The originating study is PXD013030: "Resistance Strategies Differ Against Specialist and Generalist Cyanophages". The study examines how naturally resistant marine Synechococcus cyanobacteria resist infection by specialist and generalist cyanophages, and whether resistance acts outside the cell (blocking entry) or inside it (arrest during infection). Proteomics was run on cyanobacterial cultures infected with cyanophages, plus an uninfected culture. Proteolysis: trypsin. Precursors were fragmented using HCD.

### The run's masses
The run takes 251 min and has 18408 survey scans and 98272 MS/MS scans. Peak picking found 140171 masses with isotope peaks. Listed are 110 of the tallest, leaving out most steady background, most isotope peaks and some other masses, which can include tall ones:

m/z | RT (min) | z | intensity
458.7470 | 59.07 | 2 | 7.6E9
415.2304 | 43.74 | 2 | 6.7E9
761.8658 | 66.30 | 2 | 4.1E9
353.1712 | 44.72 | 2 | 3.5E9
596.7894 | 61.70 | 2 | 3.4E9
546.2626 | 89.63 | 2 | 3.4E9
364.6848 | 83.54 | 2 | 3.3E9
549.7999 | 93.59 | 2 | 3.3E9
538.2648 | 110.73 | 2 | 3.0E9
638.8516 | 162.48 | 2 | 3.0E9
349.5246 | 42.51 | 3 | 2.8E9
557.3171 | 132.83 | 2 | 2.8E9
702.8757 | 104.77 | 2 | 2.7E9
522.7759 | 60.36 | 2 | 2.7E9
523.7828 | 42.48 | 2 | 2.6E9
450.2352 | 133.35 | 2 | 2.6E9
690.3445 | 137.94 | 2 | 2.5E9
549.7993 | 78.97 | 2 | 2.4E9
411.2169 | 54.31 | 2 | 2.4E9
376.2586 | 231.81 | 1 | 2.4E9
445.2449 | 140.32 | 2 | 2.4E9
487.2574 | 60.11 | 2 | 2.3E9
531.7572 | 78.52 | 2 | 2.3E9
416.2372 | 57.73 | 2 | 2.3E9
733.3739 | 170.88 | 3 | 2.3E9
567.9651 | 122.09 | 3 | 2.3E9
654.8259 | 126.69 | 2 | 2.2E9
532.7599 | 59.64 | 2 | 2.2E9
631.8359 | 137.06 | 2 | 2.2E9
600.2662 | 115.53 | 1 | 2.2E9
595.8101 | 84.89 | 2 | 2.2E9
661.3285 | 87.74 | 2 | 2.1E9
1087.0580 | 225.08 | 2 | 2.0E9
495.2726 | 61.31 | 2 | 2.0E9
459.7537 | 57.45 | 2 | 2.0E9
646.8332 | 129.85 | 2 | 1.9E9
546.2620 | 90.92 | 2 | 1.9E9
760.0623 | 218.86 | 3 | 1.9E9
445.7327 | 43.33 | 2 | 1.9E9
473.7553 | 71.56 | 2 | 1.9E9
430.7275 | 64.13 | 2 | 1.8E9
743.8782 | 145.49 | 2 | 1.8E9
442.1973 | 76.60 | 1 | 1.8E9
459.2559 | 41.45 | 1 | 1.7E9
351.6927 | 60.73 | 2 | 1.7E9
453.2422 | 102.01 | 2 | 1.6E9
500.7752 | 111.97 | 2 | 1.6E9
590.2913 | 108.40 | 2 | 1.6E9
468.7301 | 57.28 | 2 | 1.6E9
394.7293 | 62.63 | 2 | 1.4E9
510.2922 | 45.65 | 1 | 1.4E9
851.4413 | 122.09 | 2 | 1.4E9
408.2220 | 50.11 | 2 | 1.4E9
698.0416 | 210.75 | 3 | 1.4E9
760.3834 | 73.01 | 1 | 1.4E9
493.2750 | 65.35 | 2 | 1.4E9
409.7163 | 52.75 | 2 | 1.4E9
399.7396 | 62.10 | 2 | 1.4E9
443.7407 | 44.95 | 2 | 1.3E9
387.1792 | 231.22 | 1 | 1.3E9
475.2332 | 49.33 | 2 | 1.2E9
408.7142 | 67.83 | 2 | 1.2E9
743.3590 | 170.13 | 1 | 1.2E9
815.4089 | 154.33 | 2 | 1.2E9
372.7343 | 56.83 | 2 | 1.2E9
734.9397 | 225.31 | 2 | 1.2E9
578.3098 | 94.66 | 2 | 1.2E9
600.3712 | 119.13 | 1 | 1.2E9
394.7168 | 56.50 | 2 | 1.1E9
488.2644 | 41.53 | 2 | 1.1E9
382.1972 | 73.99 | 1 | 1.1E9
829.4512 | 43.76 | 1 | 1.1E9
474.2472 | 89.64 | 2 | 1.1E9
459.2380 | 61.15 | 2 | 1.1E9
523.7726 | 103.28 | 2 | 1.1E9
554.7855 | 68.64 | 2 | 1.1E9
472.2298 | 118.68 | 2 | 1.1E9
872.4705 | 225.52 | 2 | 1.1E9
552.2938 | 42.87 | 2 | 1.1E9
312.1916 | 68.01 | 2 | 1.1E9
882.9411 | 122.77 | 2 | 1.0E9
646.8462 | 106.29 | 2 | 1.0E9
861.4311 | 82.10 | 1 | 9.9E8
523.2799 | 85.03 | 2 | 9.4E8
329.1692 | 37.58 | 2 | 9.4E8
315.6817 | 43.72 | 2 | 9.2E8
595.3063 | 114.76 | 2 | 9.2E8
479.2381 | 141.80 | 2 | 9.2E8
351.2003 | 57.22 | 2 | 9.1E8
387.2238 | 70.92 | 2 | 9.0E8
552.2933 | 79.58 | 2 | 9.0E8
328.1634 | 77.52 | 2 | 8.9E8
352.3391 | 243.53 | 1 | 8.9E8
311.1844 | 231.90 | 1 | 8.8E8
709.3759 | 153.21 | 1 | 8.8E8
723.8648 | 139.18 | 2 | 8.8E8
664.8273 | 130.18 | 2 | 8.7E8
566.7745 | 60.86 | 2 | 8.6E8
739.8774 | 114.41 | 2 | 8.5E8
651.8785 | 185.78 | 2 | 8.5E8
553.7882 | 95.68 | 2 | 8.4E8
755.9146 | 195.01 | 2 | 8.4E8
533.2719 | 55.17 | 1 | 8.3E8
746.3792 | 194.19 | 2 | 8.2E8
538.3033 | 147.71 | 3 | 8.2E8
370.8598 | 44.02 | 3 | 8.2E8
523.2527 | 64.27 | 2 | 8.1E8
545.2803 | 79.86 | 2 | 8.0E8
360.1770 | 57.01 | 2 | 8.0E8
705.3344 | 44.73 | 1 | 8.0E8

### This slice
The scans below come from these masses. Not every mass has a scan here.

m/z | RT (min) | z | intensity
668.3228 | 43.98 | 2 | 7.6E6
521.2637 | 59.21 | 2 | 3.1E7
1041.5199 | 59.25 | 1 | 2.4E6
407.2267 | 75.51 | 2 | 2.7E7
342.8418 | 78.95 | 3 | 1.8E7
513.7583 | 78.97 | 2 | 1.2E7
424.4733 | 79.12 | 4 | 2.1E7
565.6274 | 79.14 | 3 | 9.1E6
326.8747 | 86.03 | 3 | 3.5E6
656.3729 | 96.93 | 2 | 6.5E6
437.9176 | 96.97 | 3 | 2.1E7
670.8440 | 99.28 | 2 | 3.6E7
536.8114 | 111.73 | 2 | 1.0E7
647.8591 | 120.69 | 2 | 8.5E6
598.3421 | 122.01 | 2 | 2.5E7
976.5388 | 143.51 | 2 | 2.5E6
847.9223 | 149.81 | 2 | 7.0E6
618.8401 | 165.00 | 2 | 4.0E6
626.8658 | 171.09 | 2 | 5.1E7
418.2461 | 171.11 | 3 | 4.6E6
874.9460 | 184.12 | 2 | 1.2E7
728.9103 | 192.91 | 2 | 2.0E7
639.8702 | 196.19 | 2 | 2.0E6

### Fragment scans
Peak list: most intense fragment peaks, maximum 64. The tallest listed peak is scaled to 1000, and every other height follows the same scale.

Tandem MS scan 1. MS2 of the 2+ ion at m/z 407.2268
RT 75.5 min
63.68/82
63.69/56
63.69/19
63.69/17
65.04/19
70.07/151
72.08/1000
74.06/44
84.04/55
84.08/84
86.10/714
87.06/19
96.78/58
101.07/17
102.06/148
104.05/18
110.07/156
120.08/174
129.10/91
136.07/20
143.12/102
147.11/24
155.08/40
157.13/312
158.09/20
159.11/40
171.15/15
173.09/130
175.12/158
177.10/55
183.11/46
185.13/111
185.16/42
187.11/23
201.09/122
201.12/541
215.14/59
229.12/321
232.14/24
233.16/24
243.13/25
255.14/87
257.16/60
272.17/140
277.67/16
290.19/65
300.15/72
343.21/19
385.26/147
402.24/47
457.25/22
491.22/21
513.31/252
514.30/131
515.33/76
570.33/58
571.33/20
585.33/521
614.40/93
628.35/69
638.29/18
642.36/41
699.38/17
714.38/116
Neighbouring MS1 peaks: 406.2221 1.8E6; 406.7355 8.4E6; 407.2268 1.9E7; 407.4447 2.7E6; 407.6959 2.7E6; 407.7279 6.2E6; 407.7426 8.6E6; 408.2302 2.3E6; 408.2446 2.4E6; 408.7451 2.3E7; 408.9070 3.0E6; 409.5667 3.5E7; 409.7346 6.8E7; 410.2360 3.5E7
Leading candidate: VEAELPR, 99%
What each peak is: y1 (175.12); y2 (272.17); y3 (385.26); y4 (514.30); y5 (585.33); y6 (714.38); b2 (229.12); b3 (300.15); y1-NH3 (158.09); y2-NH3 (255.14); a2 (201.12); EA-CO internal (173.09); EA internal (201.09); EL-CO internal (215.14); EL internal (243.13); Imm-P (70.07); Imm-V (72.08); Imm-E-H2O (84.04); Imm-L/I (86.10); Imm-E (102.06)

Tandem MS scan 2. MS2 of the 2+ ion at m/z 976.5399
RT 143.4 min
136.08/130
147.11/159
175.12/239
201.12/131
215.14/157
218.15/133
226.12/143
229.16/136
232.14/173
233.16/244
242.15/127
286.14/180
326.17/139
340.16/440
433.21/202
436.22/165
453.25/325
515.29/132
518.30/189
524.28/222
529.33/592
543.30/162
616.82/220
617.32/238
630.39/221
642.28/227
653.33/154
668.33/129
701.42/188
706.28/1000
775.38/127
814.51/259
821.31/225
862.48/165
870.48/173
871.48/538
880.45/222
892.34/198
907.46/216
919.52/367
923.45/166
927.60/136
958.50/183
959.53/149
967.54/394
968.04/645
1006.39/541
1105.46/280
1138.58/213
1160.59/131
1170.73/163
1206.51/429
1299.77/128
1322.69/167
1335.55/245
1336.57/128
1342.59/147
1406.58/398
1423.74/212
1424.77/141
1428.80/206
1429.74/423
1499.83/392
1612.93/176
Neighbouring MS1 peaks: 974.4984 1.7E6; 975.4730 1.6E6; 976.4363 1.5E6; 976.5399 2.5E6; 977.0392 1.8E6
Leading candidate: NPQLAEEDKILATPTLAK, 99%
What each peak is: y1 (147.11); y2 (218.15); y5 (529.33); y6 (630.39); y7 (701.42); y8 (814.51); y9 (927.60); y11 (1170.73); y12 (1299.77); y13 (1428.80); y14 (1499.83); y15 (1612.93); y17^2 (919.52); b3 (340.16); b4 (453.25); b5 (524.28); b6 (653.33); b10 (1138.58); b12 (1322.69); b13 (1423.74); y2-NH3 (201.12); y16-NH3^2 (862.48); b4-NH3 (436.22); b11-H2O^2 (617.32); prec-H2O^2 (967.54); prec-NH3^2 (968.04); TL internal (215.14); PQ internal (226.12); QL internal (242.15); PQLAEE internal (668.33)

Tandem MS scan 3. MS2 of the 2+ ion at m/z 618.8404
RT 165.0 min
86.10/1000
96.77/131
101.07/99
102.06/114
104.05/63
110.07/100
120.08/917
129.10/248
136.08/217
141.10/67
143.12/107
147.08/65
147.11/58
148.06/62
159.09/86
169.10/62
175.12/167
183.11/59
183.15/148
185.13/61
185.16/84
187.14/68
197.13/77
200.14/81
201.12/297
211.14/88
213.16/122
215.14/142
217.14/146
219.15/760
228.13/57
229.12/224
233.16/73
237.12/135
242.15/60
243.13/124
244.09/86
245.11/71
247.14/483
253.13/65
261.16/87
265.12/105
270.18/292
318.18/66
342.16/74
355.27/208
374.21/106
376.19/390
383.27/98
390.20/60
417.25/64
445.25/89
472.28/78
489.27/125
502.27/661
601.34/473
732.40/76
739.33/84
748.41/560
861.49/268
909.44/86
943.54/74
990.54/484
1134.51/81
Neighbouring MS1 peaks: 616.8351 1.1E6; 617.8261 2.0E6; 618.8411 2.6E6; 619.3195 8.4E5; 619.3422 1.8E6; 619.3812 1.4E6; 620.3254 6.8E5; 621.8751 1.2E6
Leading candidate: FVELFVGAGAAR, 99%
What each peak is: y1 (175.12); y4 (374.21); y5 (445.25); y6 (502.27); y7 (601.34); y8 (748.41); y9 (861.49); y10 (990.54); b2 (247.14); b3 (376.19); b4 (489.27); a2 (219.15); VE-CO internal (201.12); EL-CO internal (215.14); VGA internal (228.13); VE internal (229.12); LF-CO internal (233.16); EL internal (243.13); LF internal (261.16); ELF internal (390.20); LFVG internal (417.25); Imm-L/I (86.10); Imm-E (102.06); Imm-F (120.08)

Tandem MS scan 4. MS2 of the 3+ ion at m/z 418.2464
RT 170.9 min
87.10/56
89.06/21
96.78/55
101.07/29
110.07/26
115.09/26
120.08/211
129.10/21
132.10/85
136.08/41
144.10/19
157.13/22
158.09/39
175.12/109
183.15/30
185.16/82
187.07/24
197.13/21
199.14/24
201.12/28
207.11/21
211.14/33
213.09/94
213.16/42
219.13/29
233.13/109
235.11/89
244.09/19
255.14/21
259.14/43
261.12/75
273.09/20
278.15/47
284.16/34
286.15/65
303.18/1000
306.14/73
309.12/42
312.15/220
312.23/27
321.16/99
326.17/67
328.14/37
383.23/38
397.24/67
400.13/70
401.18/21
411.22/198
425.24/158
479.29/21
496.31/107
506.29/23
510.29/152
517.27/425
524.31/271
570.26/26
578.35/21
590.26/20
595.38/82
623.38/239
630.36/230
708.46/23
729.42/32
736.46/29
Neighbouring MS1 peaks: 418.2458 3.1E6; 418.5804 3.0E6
Leading candidate: LPDVVVLVDQR, 99%
What each peak is: y1 (175.12); y2 (303.18); y4 (517.27); y4^2 (259.14); y5 (630.36); y6 (729.42); b2 (211.14); b3 (326.17); b4 (425.24); b5 (524.31); b6 (623.38); b7 (736.46); y1-NH3 (158.09); y2-NH3 (286.15); y3-NH3 (401.18); b5-H2O (506.29); a2 (183.15); a4 (397.24); a5 (496.31); a6 (595.38); a7 (708.46); VL-CO internal (185.16); VV internal (199.14); PD internal (213.09); VL internal (213.16); DQ internal (244.09); PDV internal (312.15); VVL internal (312.23); PDVV internal (411.22); PDVVV internal (510.29); Imm-Q (101.07)

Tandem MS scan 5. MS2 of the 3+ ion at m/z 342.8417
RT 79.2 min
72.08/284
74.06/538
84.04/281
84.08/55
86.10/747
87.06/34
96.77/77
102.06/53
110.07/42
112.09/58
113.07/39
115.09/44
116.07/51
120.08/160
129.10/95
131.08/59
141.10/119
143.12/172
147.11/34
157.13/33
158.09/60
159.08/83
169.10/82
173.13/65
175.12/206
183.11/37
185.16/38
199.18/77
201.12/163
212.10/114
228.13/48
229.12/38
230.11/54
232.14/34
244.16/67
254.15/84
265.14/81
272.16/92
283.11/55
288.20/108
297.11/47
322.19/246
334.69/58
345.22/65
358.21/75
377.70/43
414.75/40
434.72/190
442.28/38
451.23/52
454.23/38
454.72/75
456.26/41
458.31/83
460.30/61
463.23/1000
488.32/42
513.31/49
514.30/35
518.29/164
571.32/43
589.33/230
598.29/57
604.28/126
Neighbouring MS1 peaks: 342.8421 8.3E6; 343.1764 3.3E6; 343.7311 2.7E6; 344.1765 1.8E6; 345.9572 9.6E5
Leading candidate: TGNRFEFR, 99%
What each peak is: y1 (175.12); y2 (322.19); y3 (451.23); y4 (598.29); y5^2 (377.70); y6^2 (434.72); y7^2 (463.23); b2 (159.08); y1-NH3 (158.09); y7-H2O^2 (454.23); y7-NH3^2 (454.72); a1 (74.06); a2 (131.08); Imm-E-H2O (84.04); Imm-N (87.06); Imm-E (102.06); Imm-R-NH3 (112.09); Imm-F (120.08)

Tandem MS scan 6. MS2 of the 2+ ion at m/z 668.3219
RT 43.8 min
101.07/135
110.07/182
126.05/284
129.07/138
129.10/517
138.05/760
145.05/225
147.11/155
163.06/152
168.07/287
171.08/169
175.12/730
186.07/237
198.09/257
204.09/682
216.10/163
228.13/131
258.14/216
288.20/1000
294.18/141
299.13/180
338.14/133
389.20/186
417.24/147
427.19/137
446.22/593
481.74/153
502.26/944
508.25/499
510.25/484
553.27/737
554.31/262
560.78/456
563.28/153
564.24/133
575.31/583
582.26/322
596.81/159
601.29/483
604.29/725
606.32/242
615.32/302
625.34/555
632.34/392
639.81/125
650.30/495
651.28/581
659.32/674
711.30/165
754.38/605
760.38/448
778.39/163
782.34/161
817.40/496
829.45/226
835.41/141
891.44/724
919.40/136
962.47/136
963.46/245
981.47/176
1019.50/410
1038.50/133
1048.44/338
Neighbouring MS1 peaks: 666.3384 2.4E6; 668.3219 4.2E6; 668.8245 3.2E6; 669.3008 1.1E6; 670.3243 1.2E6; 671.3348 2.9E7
Leading candidate: GASTGAHEAHELR, 99%
What each peak is: y1 (175.12); y2 (288.20); y3 (417.24); y4 (554.31); y5 (625.34); y6 (754.38); y7 (891.44); y7^2 (446.22); y8 (962.47); y8^2 (481.74); y9 (1019.50); y9^2 (510.25); y10^2 (560.78); y11^2 (604.29); y12^2 (639.81); b2 (129.07); b3 (216.10); b7 (582.26); b8 (711.30); b9 (782.34); b10 (919.40); b11 (1048.44); b3-H2O (198.09); b4-H2O (299.13); b6-H2O (427.19); b7-H2O (564.24); a2 (101.07); prec-H2O^2 (659.32); AHE internal (338.14); Imm-H (110.07)

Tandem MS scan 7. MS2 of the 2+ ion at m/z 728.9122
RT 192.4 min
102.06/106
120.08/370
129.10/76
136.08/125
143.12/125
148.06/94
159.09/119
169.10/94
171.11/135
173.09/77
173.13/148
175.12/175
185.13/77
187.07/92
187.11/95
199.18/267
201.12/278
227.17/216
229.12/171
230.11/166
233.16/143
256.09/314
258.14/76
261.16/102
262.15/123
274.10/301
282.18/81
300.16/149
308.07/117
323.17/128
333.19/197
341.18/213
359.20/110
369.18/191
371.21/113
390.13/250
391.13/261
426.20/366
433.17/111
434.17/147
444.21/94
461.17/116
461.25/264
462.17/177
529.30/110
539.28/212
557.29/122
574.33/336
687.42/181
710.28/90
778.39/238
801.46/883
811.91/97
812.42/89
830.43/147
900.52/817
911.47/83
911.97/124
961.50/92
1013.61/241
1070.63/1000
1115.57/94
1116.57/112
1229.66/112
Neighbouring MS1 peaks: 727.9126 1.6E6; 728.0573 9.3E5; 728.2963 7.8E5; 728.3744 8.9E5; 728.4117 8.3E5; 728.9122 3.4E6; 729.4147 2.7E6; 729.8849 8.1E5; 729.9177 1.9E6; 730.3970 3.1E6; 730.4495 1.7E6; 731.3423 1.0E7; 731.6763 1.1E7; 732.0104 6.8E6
Leading candidate: EGSIGLVNLLQASR, 99%
What each peak is: y1 (175.12); y2 (262.15); y3 (333.19); y4 (461.25); y5 (574.33); y6 (687.42); y7 (801.46); y8 (900.52); y9 (1013.61); y10 (1070.63); b2 (187.07); b3 (274.10); b5 (444.21); b6 (557.29); b3-H2O (256.09); b4-H2O (369.18); b5-H2O (426.20); b6-H2O (539.28); a1 (102.06); a6 (529.30); IG-CO internal (143.12); IG internal (171.11); SI-CO internal (173.13); LL-CO internal (199.18); SI internal (201.12); LL internal (227.17); GSI internal (258.14)

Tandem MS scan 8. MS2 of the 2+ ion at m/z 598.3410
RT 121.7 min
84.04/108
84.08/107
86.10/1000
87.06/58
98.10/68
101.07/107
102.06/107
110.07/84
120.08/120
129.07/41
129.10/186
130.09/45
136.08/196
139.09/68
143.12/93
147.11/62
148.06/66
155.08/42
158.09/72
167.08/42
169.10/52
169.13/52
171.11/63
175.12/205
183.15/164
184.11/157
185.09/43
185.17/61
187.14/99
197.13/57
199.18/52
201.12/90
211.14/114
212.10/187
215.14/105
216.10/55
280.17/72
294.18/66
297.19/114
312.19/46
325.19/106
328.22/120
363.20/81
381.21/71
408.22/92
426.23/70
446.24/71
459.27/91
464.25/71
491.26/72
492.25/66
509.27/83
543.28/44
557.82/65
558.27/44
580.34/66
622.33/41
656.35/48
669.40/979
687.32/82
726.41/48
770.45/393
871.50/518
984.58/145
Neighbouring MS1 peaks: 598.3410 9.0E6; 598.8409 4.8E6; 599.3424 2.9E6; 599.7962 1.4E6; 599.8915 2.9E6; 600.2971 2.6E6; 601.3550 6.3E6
Leading candidate: (+57.02)-GPLTTPIGGGIR, 70%; alternatively something unlisted, 30%
What each peak is: y1 (175.12); y5 (459.27); y7 (669.40); y8 (770.45); y9 (871.50); y10 (984.58); b2 (212.10); b3 (325.19); b4 (426.23); y1-NH3 (158.09); b4-H2O (408.22); b5-H2O (509.27); a1 (87.06); a2 (184.11); a3 (297.19); IG-CO internal (143.12); IG internal (171.11); PL-CO internal (183.15); LT-CO internal (187.14); LT-H2O internal (197.13); PL internal (211.14); LT internal (215.14); PLT-H2O internal (294.18); PLT internal (312.19); Imm-L/I (86.10)

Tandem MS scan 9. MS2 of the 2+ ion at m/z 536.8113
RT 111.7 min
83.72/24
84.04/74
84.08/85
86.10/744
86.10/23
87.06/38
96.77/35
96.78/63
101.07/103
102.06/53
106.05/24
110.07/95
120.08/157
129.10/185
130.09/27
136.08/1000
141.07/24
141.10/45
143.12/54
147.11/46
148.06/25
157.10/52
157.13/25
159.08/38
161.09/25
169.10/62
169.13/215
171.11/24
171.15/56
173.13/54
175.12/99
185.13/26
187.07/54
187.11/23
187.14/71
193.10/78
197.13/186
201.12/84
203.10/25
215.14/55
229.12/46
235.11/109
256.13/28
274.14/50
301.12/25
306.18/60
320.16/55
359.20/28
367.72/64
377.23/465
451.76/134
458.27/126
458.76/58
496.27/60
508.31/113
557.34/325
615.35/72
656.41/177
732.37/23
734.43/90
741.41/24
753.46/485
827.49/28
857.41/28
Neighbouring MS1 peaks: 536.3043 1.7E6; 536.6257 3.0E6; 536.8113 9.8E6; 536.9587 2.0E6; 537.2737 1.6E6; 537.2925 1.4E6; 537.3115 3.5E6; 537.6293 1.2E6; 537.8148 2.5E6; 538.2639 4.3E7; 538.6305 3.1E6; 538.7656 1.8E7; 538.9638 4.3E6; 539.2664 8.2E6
Leading candidate: VGYPVVVRPS, 99%
What each peak is: y1 (106.05); y2 (203.10); y3 (359.20); y4 (458.27); y5 (557.34); y6 (656.41); y7 (753.46); y7^2 (377.23); y8^2 (458.76); b2 (157.10); b3 (320.16); b6 (615.35); a2 (129.10); PV-CO internal (169.13); PV internal (197.13); Imm-Y (136.08)

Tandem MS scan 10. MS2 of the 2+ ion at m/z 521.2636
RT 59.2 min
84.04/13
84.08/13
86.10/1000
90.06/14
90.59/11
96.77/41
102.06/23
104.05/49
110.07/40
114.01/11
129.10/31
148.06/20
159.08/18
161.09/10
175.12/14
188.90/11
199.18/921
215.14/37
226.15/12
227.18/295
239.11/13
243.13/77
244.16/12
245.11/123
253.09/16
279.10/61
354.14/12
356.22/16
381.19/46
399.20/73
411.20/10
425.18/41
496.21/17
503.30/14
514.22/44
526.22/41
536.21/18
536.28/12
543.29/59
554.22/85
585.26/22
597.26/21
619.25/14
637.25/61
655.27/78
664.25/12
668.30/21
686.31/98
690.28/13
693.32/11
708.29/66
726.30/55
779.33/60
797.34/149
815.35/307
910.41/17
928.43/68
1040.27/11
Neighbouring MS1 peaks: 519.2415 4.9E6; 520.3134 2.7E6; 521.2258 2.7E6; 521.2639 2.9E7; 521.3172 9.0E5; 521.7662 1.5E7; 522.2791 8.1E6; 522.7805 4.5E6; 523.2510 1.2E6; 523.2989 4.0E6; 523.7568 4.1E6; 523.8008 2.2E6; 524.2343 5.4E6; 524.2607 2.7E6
Leading candidate: IIETADHTAA, 99%
What each peak is: y1 (90.06); y2 (161.09); y4 (399.20); y5 (514.22); y6 (585.26); y7 (686.31); y8 (815.35); y9 (928.43); b2 (227.18); b3 (356.22); y4-H2O (381.19); y5-H2O (496.21); y7-H2O (668.30); y8-H2O (797.34); a2 (199.18); IE-CO internal (215.14); HT internal (239.11); IE internal (243.13); DH internal (253.09); DHT internal (354.14); TADH internal (425.18); Imm-E-H2O (84.04); Imm-L/I (86.10); Imm-E (102.06); Imm-H (110.07)

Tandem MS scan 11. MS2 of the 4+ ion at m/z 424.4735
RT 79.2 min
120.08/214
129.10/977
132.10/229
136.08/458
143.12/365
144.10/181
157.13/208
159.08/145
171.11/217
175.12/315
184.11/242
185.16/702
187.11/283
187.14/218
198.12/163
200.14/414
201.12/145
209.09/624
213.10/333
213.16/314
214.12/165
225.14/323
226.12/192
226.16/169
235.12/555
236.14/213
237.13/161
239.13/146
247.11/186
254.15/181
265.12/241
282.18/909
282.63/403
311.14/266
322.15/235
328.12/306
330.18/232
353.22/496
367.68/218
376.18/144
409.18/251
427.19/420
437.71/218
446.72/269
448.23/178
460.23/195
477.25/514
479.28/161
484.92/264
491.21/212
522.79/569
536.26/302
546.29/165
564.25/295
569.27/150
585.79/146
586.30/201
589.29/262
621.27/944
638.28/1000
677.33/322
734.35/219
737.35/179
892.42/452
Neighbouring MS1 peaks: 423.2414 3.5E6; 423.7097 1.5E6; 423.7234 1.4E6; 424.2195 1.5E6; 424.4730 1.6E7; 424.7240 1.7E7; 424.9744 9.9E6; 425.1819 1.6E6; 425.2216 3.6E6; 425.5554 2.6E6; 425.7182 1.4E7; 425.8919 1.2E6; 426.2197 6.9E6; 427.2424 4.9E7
Leading candidate: NKPHVNIGTIGHVDHG, 99%
What each peak is: y2 (213.10); y3 (328.12); y4 (427.19); y5 (564.25); y5^2 (282.63); y6 (621.27); y6^2 (311.14); y7 (734.35); y7^2 (367.68); y9 (892.42); y9^2 (446.72); y14^3 (484.92); b4 (477.25); b4^2 (239.13); y4-H2O (409.18); y9-H2O^2 (437.71); b2-H2O (225.14); b2-NH3 (226.12); b4-NH3 (460.23); PHVN internal (448.23)

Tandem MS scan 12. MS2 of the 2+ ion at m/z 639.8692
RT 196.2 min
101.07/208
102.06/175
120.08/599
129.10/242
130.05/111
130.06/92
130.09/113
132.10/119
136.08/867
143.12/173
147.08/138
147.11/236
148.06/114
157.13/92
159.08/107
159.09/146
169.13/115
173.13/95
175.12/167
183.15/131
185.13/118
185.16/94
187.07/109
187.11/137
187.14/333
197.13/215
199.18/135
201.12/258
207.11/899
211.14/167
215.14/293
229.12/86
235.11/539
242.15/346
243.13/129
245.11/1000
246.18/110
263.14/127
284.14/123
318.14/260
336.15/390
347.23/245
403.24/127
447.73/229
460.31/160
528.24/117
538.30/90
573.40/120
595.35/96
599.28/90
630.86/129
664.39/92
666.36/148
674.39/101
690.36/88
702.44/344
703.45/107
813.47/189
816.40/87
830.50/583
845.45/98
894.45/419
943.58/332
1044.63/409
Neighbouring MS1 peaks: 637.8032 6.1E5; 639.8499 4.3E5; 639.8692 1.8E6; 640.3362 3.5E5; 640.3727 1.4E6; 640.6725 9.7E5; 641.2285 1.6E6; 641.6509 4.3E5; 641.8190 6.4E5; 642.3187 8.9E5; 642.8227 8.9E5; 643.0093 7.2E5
Leading candidate: AYTLQELLTVK, 99%
What each peak is: y1 (147.11); y2 (246.18); y3 (347.23); y4 (460.31); y5 (573.40); y6 (702.44); y7 (830.50); y8 (943.58); y9 (1044.63); b2 (235.11); b3 (336.15); y1-H2O (129.10); y1-NH3 (130.09); y7-NH3 (813.47); y10-H2O^2 (595.35); b3-H2O (318.14); a2 (207.11); prec-H2O^2 (630.86); TV-CO internal (173.13); TL-CO internal (187.14); TL-H2O internal (197.13); TV internal (201.12); TL internal (215.14); LQ internal (242.15); EL internal (243.13); Imm-Q (101.07); Imm-E (102.06); Imm-Y (136.08)

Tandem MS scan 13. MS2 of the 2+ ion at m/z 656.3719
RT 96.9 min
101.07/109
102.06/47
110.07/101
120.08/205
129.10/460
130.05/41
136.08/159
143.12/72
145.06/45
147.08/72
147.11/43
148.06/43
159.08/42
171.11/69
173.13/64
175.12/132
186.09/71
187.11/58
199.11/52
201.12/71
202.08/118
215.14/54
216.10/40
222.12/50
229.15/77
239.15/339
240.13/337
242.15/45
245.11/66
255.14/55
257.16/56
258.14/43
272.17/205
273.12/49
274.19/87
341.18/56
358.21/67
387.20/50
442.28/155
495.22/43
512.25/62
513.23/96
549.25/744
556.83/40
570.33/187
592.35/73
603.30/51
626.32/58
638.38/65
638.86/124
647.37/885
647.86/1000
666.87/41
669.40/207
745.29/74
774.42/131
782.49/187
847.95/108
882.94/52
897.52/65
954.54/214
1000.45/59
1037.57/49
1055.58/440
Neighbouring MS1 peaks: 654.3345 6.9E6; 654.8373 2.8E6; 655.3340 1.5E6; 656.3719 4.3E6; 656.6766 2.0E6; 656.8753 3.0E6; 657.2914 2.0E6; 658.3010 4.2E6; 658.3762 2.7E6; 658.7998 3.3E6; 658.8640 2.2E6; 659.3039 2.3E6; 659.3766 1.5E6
Leading candidate: QKTGDIVQGLPR, 99%
What each peak is: y1 (175.12); y2 (272.17); y4 (442.28); y5 (570.33); y6 (669.40); y7 (782.49); y8 (897.52); y9 (954.54); y10 (1055.58); y11^2 (592.35); b2 (257.16); b3 (358.21); y2-NH3 (255.14); y10-H2O (1037.57); b2-H2O (239.15); b2-NH3 (240.13); b3-NH3 (341.18); b5-H2O (512.25); b5-NH3 (513.23); b6-NH3 (626.32); a1 (101.07); prec-H2O^2 (647.37); prec-NH3^2 (647.86); GL-CO internal (143.12); TG internal (159.08); GL internal (171.11); QG internal (186.09)

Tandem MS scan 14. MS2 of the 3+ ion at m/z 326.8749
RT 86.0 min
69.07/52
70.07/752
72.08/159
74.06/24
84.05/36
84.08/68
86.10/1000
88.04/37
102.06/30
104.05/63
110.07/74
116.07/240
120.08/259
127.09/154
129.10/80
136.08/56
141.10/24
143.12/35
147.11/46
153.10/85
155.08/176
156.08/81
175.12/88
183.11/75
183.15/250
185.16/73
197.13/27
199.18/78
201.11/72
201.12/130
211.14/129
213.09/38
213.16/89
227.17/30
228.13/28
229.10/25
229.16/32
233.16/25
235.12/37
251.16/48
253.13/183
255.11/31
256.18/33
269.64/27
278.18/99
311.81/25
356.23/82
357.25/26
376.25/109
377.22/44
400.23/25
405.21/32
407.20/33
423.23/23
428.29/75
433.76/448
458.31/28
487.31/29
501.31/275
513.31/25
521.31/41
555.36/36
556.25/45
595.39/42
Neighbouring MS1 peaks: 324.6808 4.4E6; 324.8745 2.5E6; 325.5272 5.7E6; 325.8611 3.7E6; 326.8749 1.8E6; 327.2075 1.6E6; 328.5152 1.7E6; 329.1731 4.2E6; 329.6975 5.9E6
Leading candidate: unidentified

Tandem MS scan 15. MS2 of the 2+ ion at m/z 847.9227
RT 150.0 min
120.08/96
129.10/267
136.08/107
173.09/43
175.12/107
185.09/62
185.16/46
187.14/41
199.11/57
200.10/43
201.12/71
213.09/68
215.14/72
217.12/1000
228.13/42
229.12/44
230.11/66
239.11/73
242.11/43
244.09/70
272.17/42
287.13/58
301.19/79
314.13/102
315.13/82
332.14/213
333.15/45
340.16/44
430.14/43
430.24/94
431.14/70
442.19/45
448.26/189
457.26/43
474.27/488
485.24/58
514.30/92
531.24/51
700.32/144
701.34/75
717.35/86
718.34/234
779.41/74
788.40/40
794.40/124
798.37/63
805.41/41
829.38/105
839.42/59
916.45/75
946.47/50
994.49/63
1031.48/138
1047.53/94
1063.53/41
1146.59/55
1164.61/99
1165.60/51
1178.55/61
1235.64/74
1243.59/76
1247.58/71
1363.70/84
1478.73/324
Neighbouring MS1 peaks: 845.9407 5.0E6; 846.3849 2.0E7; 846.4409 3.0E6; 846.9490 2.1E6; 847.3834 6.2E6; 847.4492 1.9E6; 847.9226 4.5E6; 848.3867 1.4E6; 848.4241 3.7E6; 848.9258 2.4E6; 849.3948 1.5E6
Leading candidate: ATKFPSFSQGLAQDPT, 99%
What each peak is: y2 (217.12); y3 (332.14); y5 (531.24); y7 (701.34); y9 (916.45); y12 (1247.58); b2 (173.09); b3 (301.19); b4 (448.26); b7 (779.41); b9 (994.49); b11 (1164.61); b12 (1235.64); b13 (1363.70); b14 (1478.73); b15^2 (788.40); y2-H2O (199.11); y3-H2O (314.13); y4-H2O (442.19); b4-H2O (430.24); b11-H2O (1146.59); prec-NH3^2 (839.42); PS internal (185.09); AQ internal (200.10); DP internal (213.09); QD internal (244.09); AQD internal (315.13); TKFP internal (474.27); Imm-F (120.08)

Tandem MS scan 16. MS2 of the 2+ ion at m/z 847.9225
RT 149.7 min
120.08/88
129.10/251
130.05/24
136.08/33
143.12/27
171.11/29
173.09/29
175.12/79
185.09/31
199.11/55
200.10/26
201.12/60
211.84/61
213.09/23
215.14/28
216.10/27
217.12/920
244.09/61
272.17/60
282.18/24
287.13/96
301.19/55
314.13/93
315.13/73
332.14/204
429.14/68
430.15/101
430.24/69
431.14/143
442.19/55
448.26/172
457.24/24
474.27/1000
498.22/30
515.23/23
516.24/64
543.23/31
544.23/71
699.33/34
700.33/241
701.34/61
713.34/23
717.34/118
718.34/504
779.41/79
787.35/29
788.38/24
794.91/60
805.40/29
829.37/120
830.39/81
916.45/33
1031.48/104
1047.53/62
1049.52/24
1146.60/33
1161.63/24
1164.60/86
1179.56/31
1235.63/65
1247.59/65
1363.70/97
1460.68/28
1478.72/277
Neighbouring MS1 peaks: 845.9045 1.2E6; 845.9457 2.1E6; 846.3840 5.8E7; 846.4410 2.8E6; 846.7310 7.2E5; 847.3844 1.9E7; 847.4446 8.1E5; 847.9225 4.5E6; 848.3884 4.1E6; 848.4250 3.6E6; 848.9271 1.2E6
The same precursor as scan 15 and at about the same time. The peaks in common include that scan's b12, b13, b14, b15^2, y2, y3, y7 and y12.
Leading candidate: ATKFPSFSQGLAQDPT, 99%
What each peak is: y2 (217.12); y3 (332.14); y7 (701.34); y12 (1247.59); b2 (173.09); b3 (301.19); b4 (448.26); b7 (779.41); b11 (1164.60); b12 (1235.63); b13 (1363.70); b14 (1478.72); b15^2 (788.38); y2-H2O (199.11); y3-H2O (314.13); y4-H2O (442.19); b4-H2O (430.24); b11-H2O (1146.60); AQD internal (315.13); TKFP internal (474.27); Imm-F (120.08)

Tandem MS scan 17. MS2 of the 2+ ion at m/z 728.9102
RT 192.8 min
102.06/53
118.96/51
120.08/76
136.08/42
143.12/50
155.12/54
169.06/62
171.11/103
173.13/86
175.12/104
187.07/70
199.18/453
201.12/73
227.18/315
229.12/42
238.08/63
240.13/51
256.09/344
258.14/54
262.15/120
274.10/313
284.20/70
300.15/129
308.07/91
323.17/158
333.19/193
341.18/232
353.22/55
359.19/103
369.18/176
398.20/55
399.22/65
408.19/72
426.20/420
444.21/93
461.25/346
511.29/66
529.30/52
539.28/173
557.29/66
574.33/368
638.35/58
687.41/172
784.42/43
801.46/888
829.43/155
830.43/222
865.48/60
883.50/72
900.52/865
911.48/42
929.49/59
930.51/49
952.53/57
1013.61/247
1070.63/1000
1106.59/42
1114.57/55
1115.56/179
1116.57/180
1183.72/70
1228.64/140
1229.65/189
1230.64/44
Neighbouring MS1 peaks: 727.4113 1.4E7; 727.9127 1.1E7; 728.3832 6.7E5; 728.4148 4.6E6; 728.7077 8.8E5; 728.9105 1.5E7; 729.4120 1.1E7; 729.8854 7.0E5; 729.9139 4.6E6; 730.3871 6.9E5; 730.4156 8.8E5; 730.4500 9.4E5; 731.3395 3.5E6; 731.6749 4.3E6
The same precursor as scan 7 and at about the same time. Recurring here: that scan's y3, y4, y5, y6, y7, y8, y9 and y10.
Leading candidate: EGSIGLVNLLQASR, 99%
What each peak is: y1 (175.12); y2 (262.15); y3 (333.19); y4 (461.25); y5 (574.33); y6 (687.41); y7 (801.46); y8 (900.52); y9 (1013.61); y10 (1070.63); y11 (1183.72); b2 (187.07); b3 (274.10); b5 (444.21); b6 (557.29); y7-NH3 (784.42); b2-H2O (169.06); b3-H2O (256.09); b4-H2O (369.18); b5-H2O (426.20); b6-H2O (539.28); b7-H2O (638.35); b9-H2O (865.48); a1 (102.06); a6 (529.30); IG-CO internal (143.12); IG internal (171.11); SI-CO internal (173.13); LL-CO internal (199.18); SI internal (201.12); LL internal (227.18); GSI-H2O internal (240.13); GSI internal (258.14); IGL internal (284.20)

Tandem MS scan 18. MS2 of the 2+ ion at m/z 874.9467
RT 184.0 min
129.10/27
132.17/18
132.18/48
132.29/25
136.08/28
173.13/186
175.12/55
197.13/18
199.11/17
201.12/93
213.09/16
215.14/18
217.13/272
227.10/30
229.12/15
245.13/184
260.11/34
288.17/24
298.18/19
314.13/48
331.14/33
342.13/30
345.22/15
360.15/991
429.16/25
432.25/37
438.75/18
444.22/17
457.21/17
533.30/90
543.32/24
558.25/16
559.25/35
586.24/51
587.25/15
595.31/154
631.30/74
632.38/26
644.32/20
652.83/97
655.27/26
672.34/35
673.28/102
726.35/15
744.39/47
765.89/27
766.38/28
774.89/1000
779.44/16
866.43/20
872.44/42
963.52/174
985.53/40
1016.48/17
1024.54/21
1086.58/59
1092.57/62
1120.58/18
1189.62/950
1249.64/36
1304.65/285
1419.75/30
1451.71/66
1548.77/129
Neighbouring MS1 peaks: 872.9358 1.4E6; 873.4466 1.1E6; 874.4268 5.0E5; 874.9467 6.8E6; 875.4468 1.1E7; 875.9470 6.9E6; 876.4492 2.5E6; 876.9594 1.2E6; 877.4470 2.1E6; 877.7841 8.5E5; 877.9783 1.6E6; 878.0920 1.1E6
Leading candidate: TVPFDPESPFVTSGIR, 50%; alternatively TVPFDPESPFVTSGLR, 50%
What each peak is for the first candidate: y1 (175.12); y3 (345.22); y4 (432.25); y5 (533.30); y6 (632.38); y7 (779.44); y8^2 (438.75); y9 (963.52); y10 (1092.57); y11 (1189.62); y11^2 (595.31); y12 (1304.65); y12^2 (652.83); y13 (1451.71); y13^2 (726.35); y14 (1548.77); y14^2 (774.89); b2 (201.12); b3 (298.18); y14-H2O^2 (765.89); y14-NH3^2 (766.38); a2 (173.13); prec-NH3^2 (866.43); VP internal (197.13); PE-CO internal (199.11); DP internal (213.09); PF-CO internal (217.13); PE internal (227.10); PF internal (245.13); PES internal (314.13); DPE internal (342.13); PFD internal (360.15); DPES internal (429.16); PFDP internal (457.21); PESPF internal (558.25); PFDPES internal (673.28)

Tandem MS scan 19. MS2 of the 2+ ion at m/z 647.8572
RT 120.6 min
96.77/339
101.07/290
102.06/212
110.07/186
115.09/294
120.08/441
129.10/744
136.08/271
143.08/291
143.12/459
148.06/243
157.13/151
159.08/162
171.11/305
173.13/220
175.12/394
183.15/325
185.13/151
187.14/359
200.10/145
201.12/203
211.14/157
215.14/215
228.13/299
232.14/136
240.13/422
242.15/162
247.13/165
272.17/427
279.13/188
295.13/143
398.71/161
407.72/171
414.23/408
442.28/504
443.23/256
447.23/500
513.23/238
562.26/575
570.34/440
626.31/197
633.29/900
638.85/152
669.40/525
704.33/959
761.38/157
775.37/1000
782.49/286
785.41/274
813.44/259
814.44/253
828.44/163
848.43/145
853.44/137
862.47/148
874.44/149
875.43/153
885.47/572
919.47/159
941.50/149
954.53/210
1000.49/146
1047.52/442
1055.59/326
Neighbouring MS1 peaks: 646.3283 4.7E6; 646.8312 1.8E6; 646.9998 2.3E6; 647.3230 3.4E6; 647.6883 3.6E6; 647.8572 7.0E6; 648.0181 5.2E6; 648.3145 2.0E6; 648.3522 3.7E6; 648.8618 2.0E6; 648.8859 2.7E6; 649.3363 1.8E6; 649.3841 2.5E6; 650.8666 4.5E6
Relative to scan 13, this peptide measures about 17.03 Da lighter. The peaks in common include that scan's y1, y2, y4, y5, y6, y7, y9 and y10. Moved by the same mass: scan 13's b2 to 240.13.
Leading candidate: (-17.03)-QKTGDIVQGLPR, 99%
What each peak is: y1 (175.12); y2 (272.17); y4 (442.28); y5 (570.34); y6 (669.40); y7 (782.49); y9 (954.53); y10 (1055.59); b2 (240.13); b5 (513.23); b6 (626.31); b8 (853.44); b9-NH3^2 (447.23); prec-H2O^2 (638.85); Imm-Q (101.07)

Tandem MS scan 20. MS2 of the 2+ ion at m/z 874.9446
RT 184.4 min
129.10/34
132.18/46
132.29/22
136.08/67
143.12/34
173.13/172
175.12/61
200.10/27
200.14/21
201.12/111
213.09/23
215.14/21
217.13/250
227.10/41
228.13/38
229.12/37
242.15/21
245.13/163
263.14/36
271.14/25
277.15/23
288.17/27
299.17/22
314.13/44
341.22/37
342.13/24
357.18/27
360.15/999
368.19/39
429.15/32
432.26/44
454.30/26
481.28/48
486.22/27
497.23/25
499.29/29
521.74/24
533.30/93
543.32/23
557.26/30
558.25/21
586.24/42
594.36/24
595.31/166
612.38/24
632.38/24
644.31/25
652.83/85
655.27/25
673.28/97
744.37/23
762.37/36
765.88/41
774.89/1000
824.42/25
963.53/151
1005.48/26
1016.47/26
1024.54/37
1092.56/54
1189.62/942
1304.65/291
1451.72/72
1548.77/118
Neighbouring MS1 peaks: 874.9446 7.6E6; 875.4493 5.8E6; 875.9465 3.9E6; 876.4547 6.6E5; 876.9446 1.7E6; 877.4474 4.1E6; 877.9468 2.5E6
Leading candidate: TVPFDPESPFVTSGIR, 50%; alternatively TVPFDPESPFVTSGLR, 50%
What each peak is for the first candidate: y1 (175.12); y4 (432.26); y5 (533.30); y9 (963.53); y10 (1092.56); y11 (1189.62); y11^2 (595.31); y12 (1304.65); y12^2 (652.83); y13 (1451.72); y14 (1548.77); y14^2 (774.89); y15^2 (824.42); b2 (201.12); y12-NH3^2 (644.31); y14-H2O^2 (765.88); a2 (173.13); DP internal (213.09); PF-CO internal (217.13); PE internal (227.10); PF internal (245.13); PES internal (314.13); DPE internal (342.13); PFD internal (360.15); PESPF internal (558.25); PFDPES internal (673.28)

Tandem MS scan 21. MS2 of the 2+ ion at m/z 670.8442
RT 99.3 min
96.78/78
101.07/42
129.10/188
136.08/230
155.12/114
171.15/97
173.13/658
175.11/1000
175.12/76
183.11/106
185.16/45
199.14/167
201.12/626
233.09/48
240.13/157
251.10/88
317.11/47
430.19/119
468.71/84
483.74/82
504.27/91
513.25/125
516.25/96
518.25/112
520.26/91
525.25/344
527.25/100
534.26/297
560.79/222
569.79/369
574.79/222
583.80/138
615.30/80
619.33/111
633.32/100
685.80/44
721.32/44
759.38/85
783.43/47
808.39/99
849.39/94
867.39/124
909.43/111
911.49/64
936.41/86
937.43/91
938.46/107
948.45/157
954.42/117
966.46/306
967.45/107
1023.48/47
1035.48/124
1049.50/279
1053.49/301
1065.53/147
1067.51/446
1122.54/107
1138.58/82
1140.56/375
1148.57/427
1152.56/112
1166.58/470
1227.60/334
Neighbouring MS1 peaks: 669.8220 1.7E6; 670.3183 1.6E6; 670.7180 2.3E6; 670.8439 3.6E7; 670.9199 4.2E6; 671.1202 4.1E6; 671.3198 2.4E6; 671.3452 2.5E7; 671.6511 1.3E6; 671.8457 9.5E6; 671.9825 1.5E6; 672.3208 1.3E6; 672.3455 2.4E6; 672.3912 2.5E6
Leading candidate: LSGGDQLHTGTVVG, 99%
What each peak is: y2 (175.11); y8 (783.43); y9 (911.49); y12 (1140.56); y13 (1227.60); b2 (201.12); b5 (430.19); b8 (808.39); b9 (909.43); b10 (966.46); b10^2 (483.74); b11 (1067.51); b11^2 (534.26); b12 (1166.58); b12^2 (583.80); b13^2 (633.32); y11-H2O (1065.53); b2-H2O (183.11); b3-H2O (240.13); b10-H2O (948.45); b11-H2O (1049.50); b11-H2O^2 (525.25); b12-H2O (1148.57); b12-H2O^2 (574.79); a2 (173.13); a10 (938.46); a12 (1138.58); VV-CO internal (171.15); VV internal (199.14); SGGD internal (317.11); Imm-Q (101.07)

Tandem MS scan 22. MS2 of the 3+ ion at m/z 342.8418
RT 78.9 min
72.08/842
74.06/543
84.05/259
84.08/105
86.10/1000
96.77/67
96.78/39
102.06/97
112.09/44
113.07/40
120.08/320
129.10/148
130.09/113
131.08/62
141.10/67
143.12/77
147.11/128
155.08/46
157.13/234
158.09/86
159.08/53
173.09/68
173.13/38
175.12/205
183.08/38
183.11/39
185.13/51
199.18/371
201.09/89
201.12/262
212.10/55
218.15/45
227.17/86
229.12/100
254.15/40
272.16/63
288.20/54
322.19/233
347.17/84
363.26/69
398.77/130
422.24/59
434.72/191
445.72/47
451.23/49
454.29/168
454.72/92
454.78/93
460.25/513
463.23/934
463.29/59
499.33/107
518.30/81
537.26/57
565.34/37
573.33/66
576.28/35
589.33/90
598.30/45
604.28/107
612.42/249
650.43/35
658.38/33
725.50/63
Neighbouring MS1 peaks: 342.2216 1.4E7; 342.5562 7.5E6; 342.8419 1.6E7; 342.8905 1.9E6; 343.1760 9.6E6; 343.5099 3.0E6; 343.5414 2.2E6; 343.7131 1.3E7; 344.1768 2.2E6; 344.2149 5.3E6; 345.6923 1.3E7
Same precursor as scan 5 and at about the same time. The peaks in common include scan 5's b2, y1, y2, y3, y4, y6^2 and y7^2.
Leading candidate: TGNRFEFR, 99%
What each peak is: y1 (175.12); y2 (322.19); y3 (451.23); y4 (598.30); y6^2 (434.72); y7^2 (463.23); b2 (159.08); b5 (576.28); y1-NH3 (158.09); y7-NH3^2 (454.72); a1 (74.06); a2 (131.08); Imm-E-H2O (84.05); Imm-E (102.06); Imm-R-NH3 (112.09); Imm-F (120.08)

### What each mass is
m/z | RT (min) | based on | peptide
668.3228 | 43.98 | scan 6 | GASTGAHEAHELR
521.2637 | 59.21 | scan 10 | IIETADHTAA
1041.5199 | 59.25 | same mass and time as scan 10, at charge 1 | IIETADHTAA
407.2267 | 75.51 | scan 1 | VEAELPR
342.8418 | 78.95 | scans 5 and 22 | TGNRFEFR
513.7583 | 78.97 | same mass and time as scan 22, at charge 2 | TGNRFEFR
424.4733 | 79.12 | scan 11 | NKPHVNIGTIGHVDHG
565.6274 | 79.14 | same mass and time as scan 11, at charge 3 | NKPHVNIGTIGHVDHG
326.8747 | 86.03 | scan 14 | unassigned
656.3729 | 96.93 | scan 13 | QKTGDIVQGLPR
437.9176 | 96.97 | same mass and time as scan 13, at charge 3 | QKTGDIVQGLPR
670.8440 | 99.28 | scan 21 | LSGGDQLHTGTVVG
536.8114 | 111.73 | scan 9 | VGYPVVVRPS
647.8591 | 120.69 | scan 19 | (-17.03)-QKTGDIVQGLPR
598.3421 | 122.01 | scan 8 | (+57.02)-GPLTTPIGGGIR (uncertain)
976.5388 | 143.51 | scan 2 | NPQLAEEDKILATPTLAK
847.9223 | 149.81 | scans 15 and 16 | ATKFPSFSQGLAQDPT
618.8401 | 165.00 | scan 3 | FVELFVGAGAAR
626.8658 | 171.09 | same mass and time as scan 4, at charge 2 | LPDVVVLVDQR
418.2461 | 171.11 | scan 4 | LPDVVVLVDQR
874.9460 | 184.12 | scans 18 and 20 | TVPFDPESPFVTSGIR (I or L uncertain)
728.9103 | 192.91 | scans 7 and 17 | EGSIGLVNLLQASR
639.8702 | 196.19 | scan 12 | AYTLQELLTVK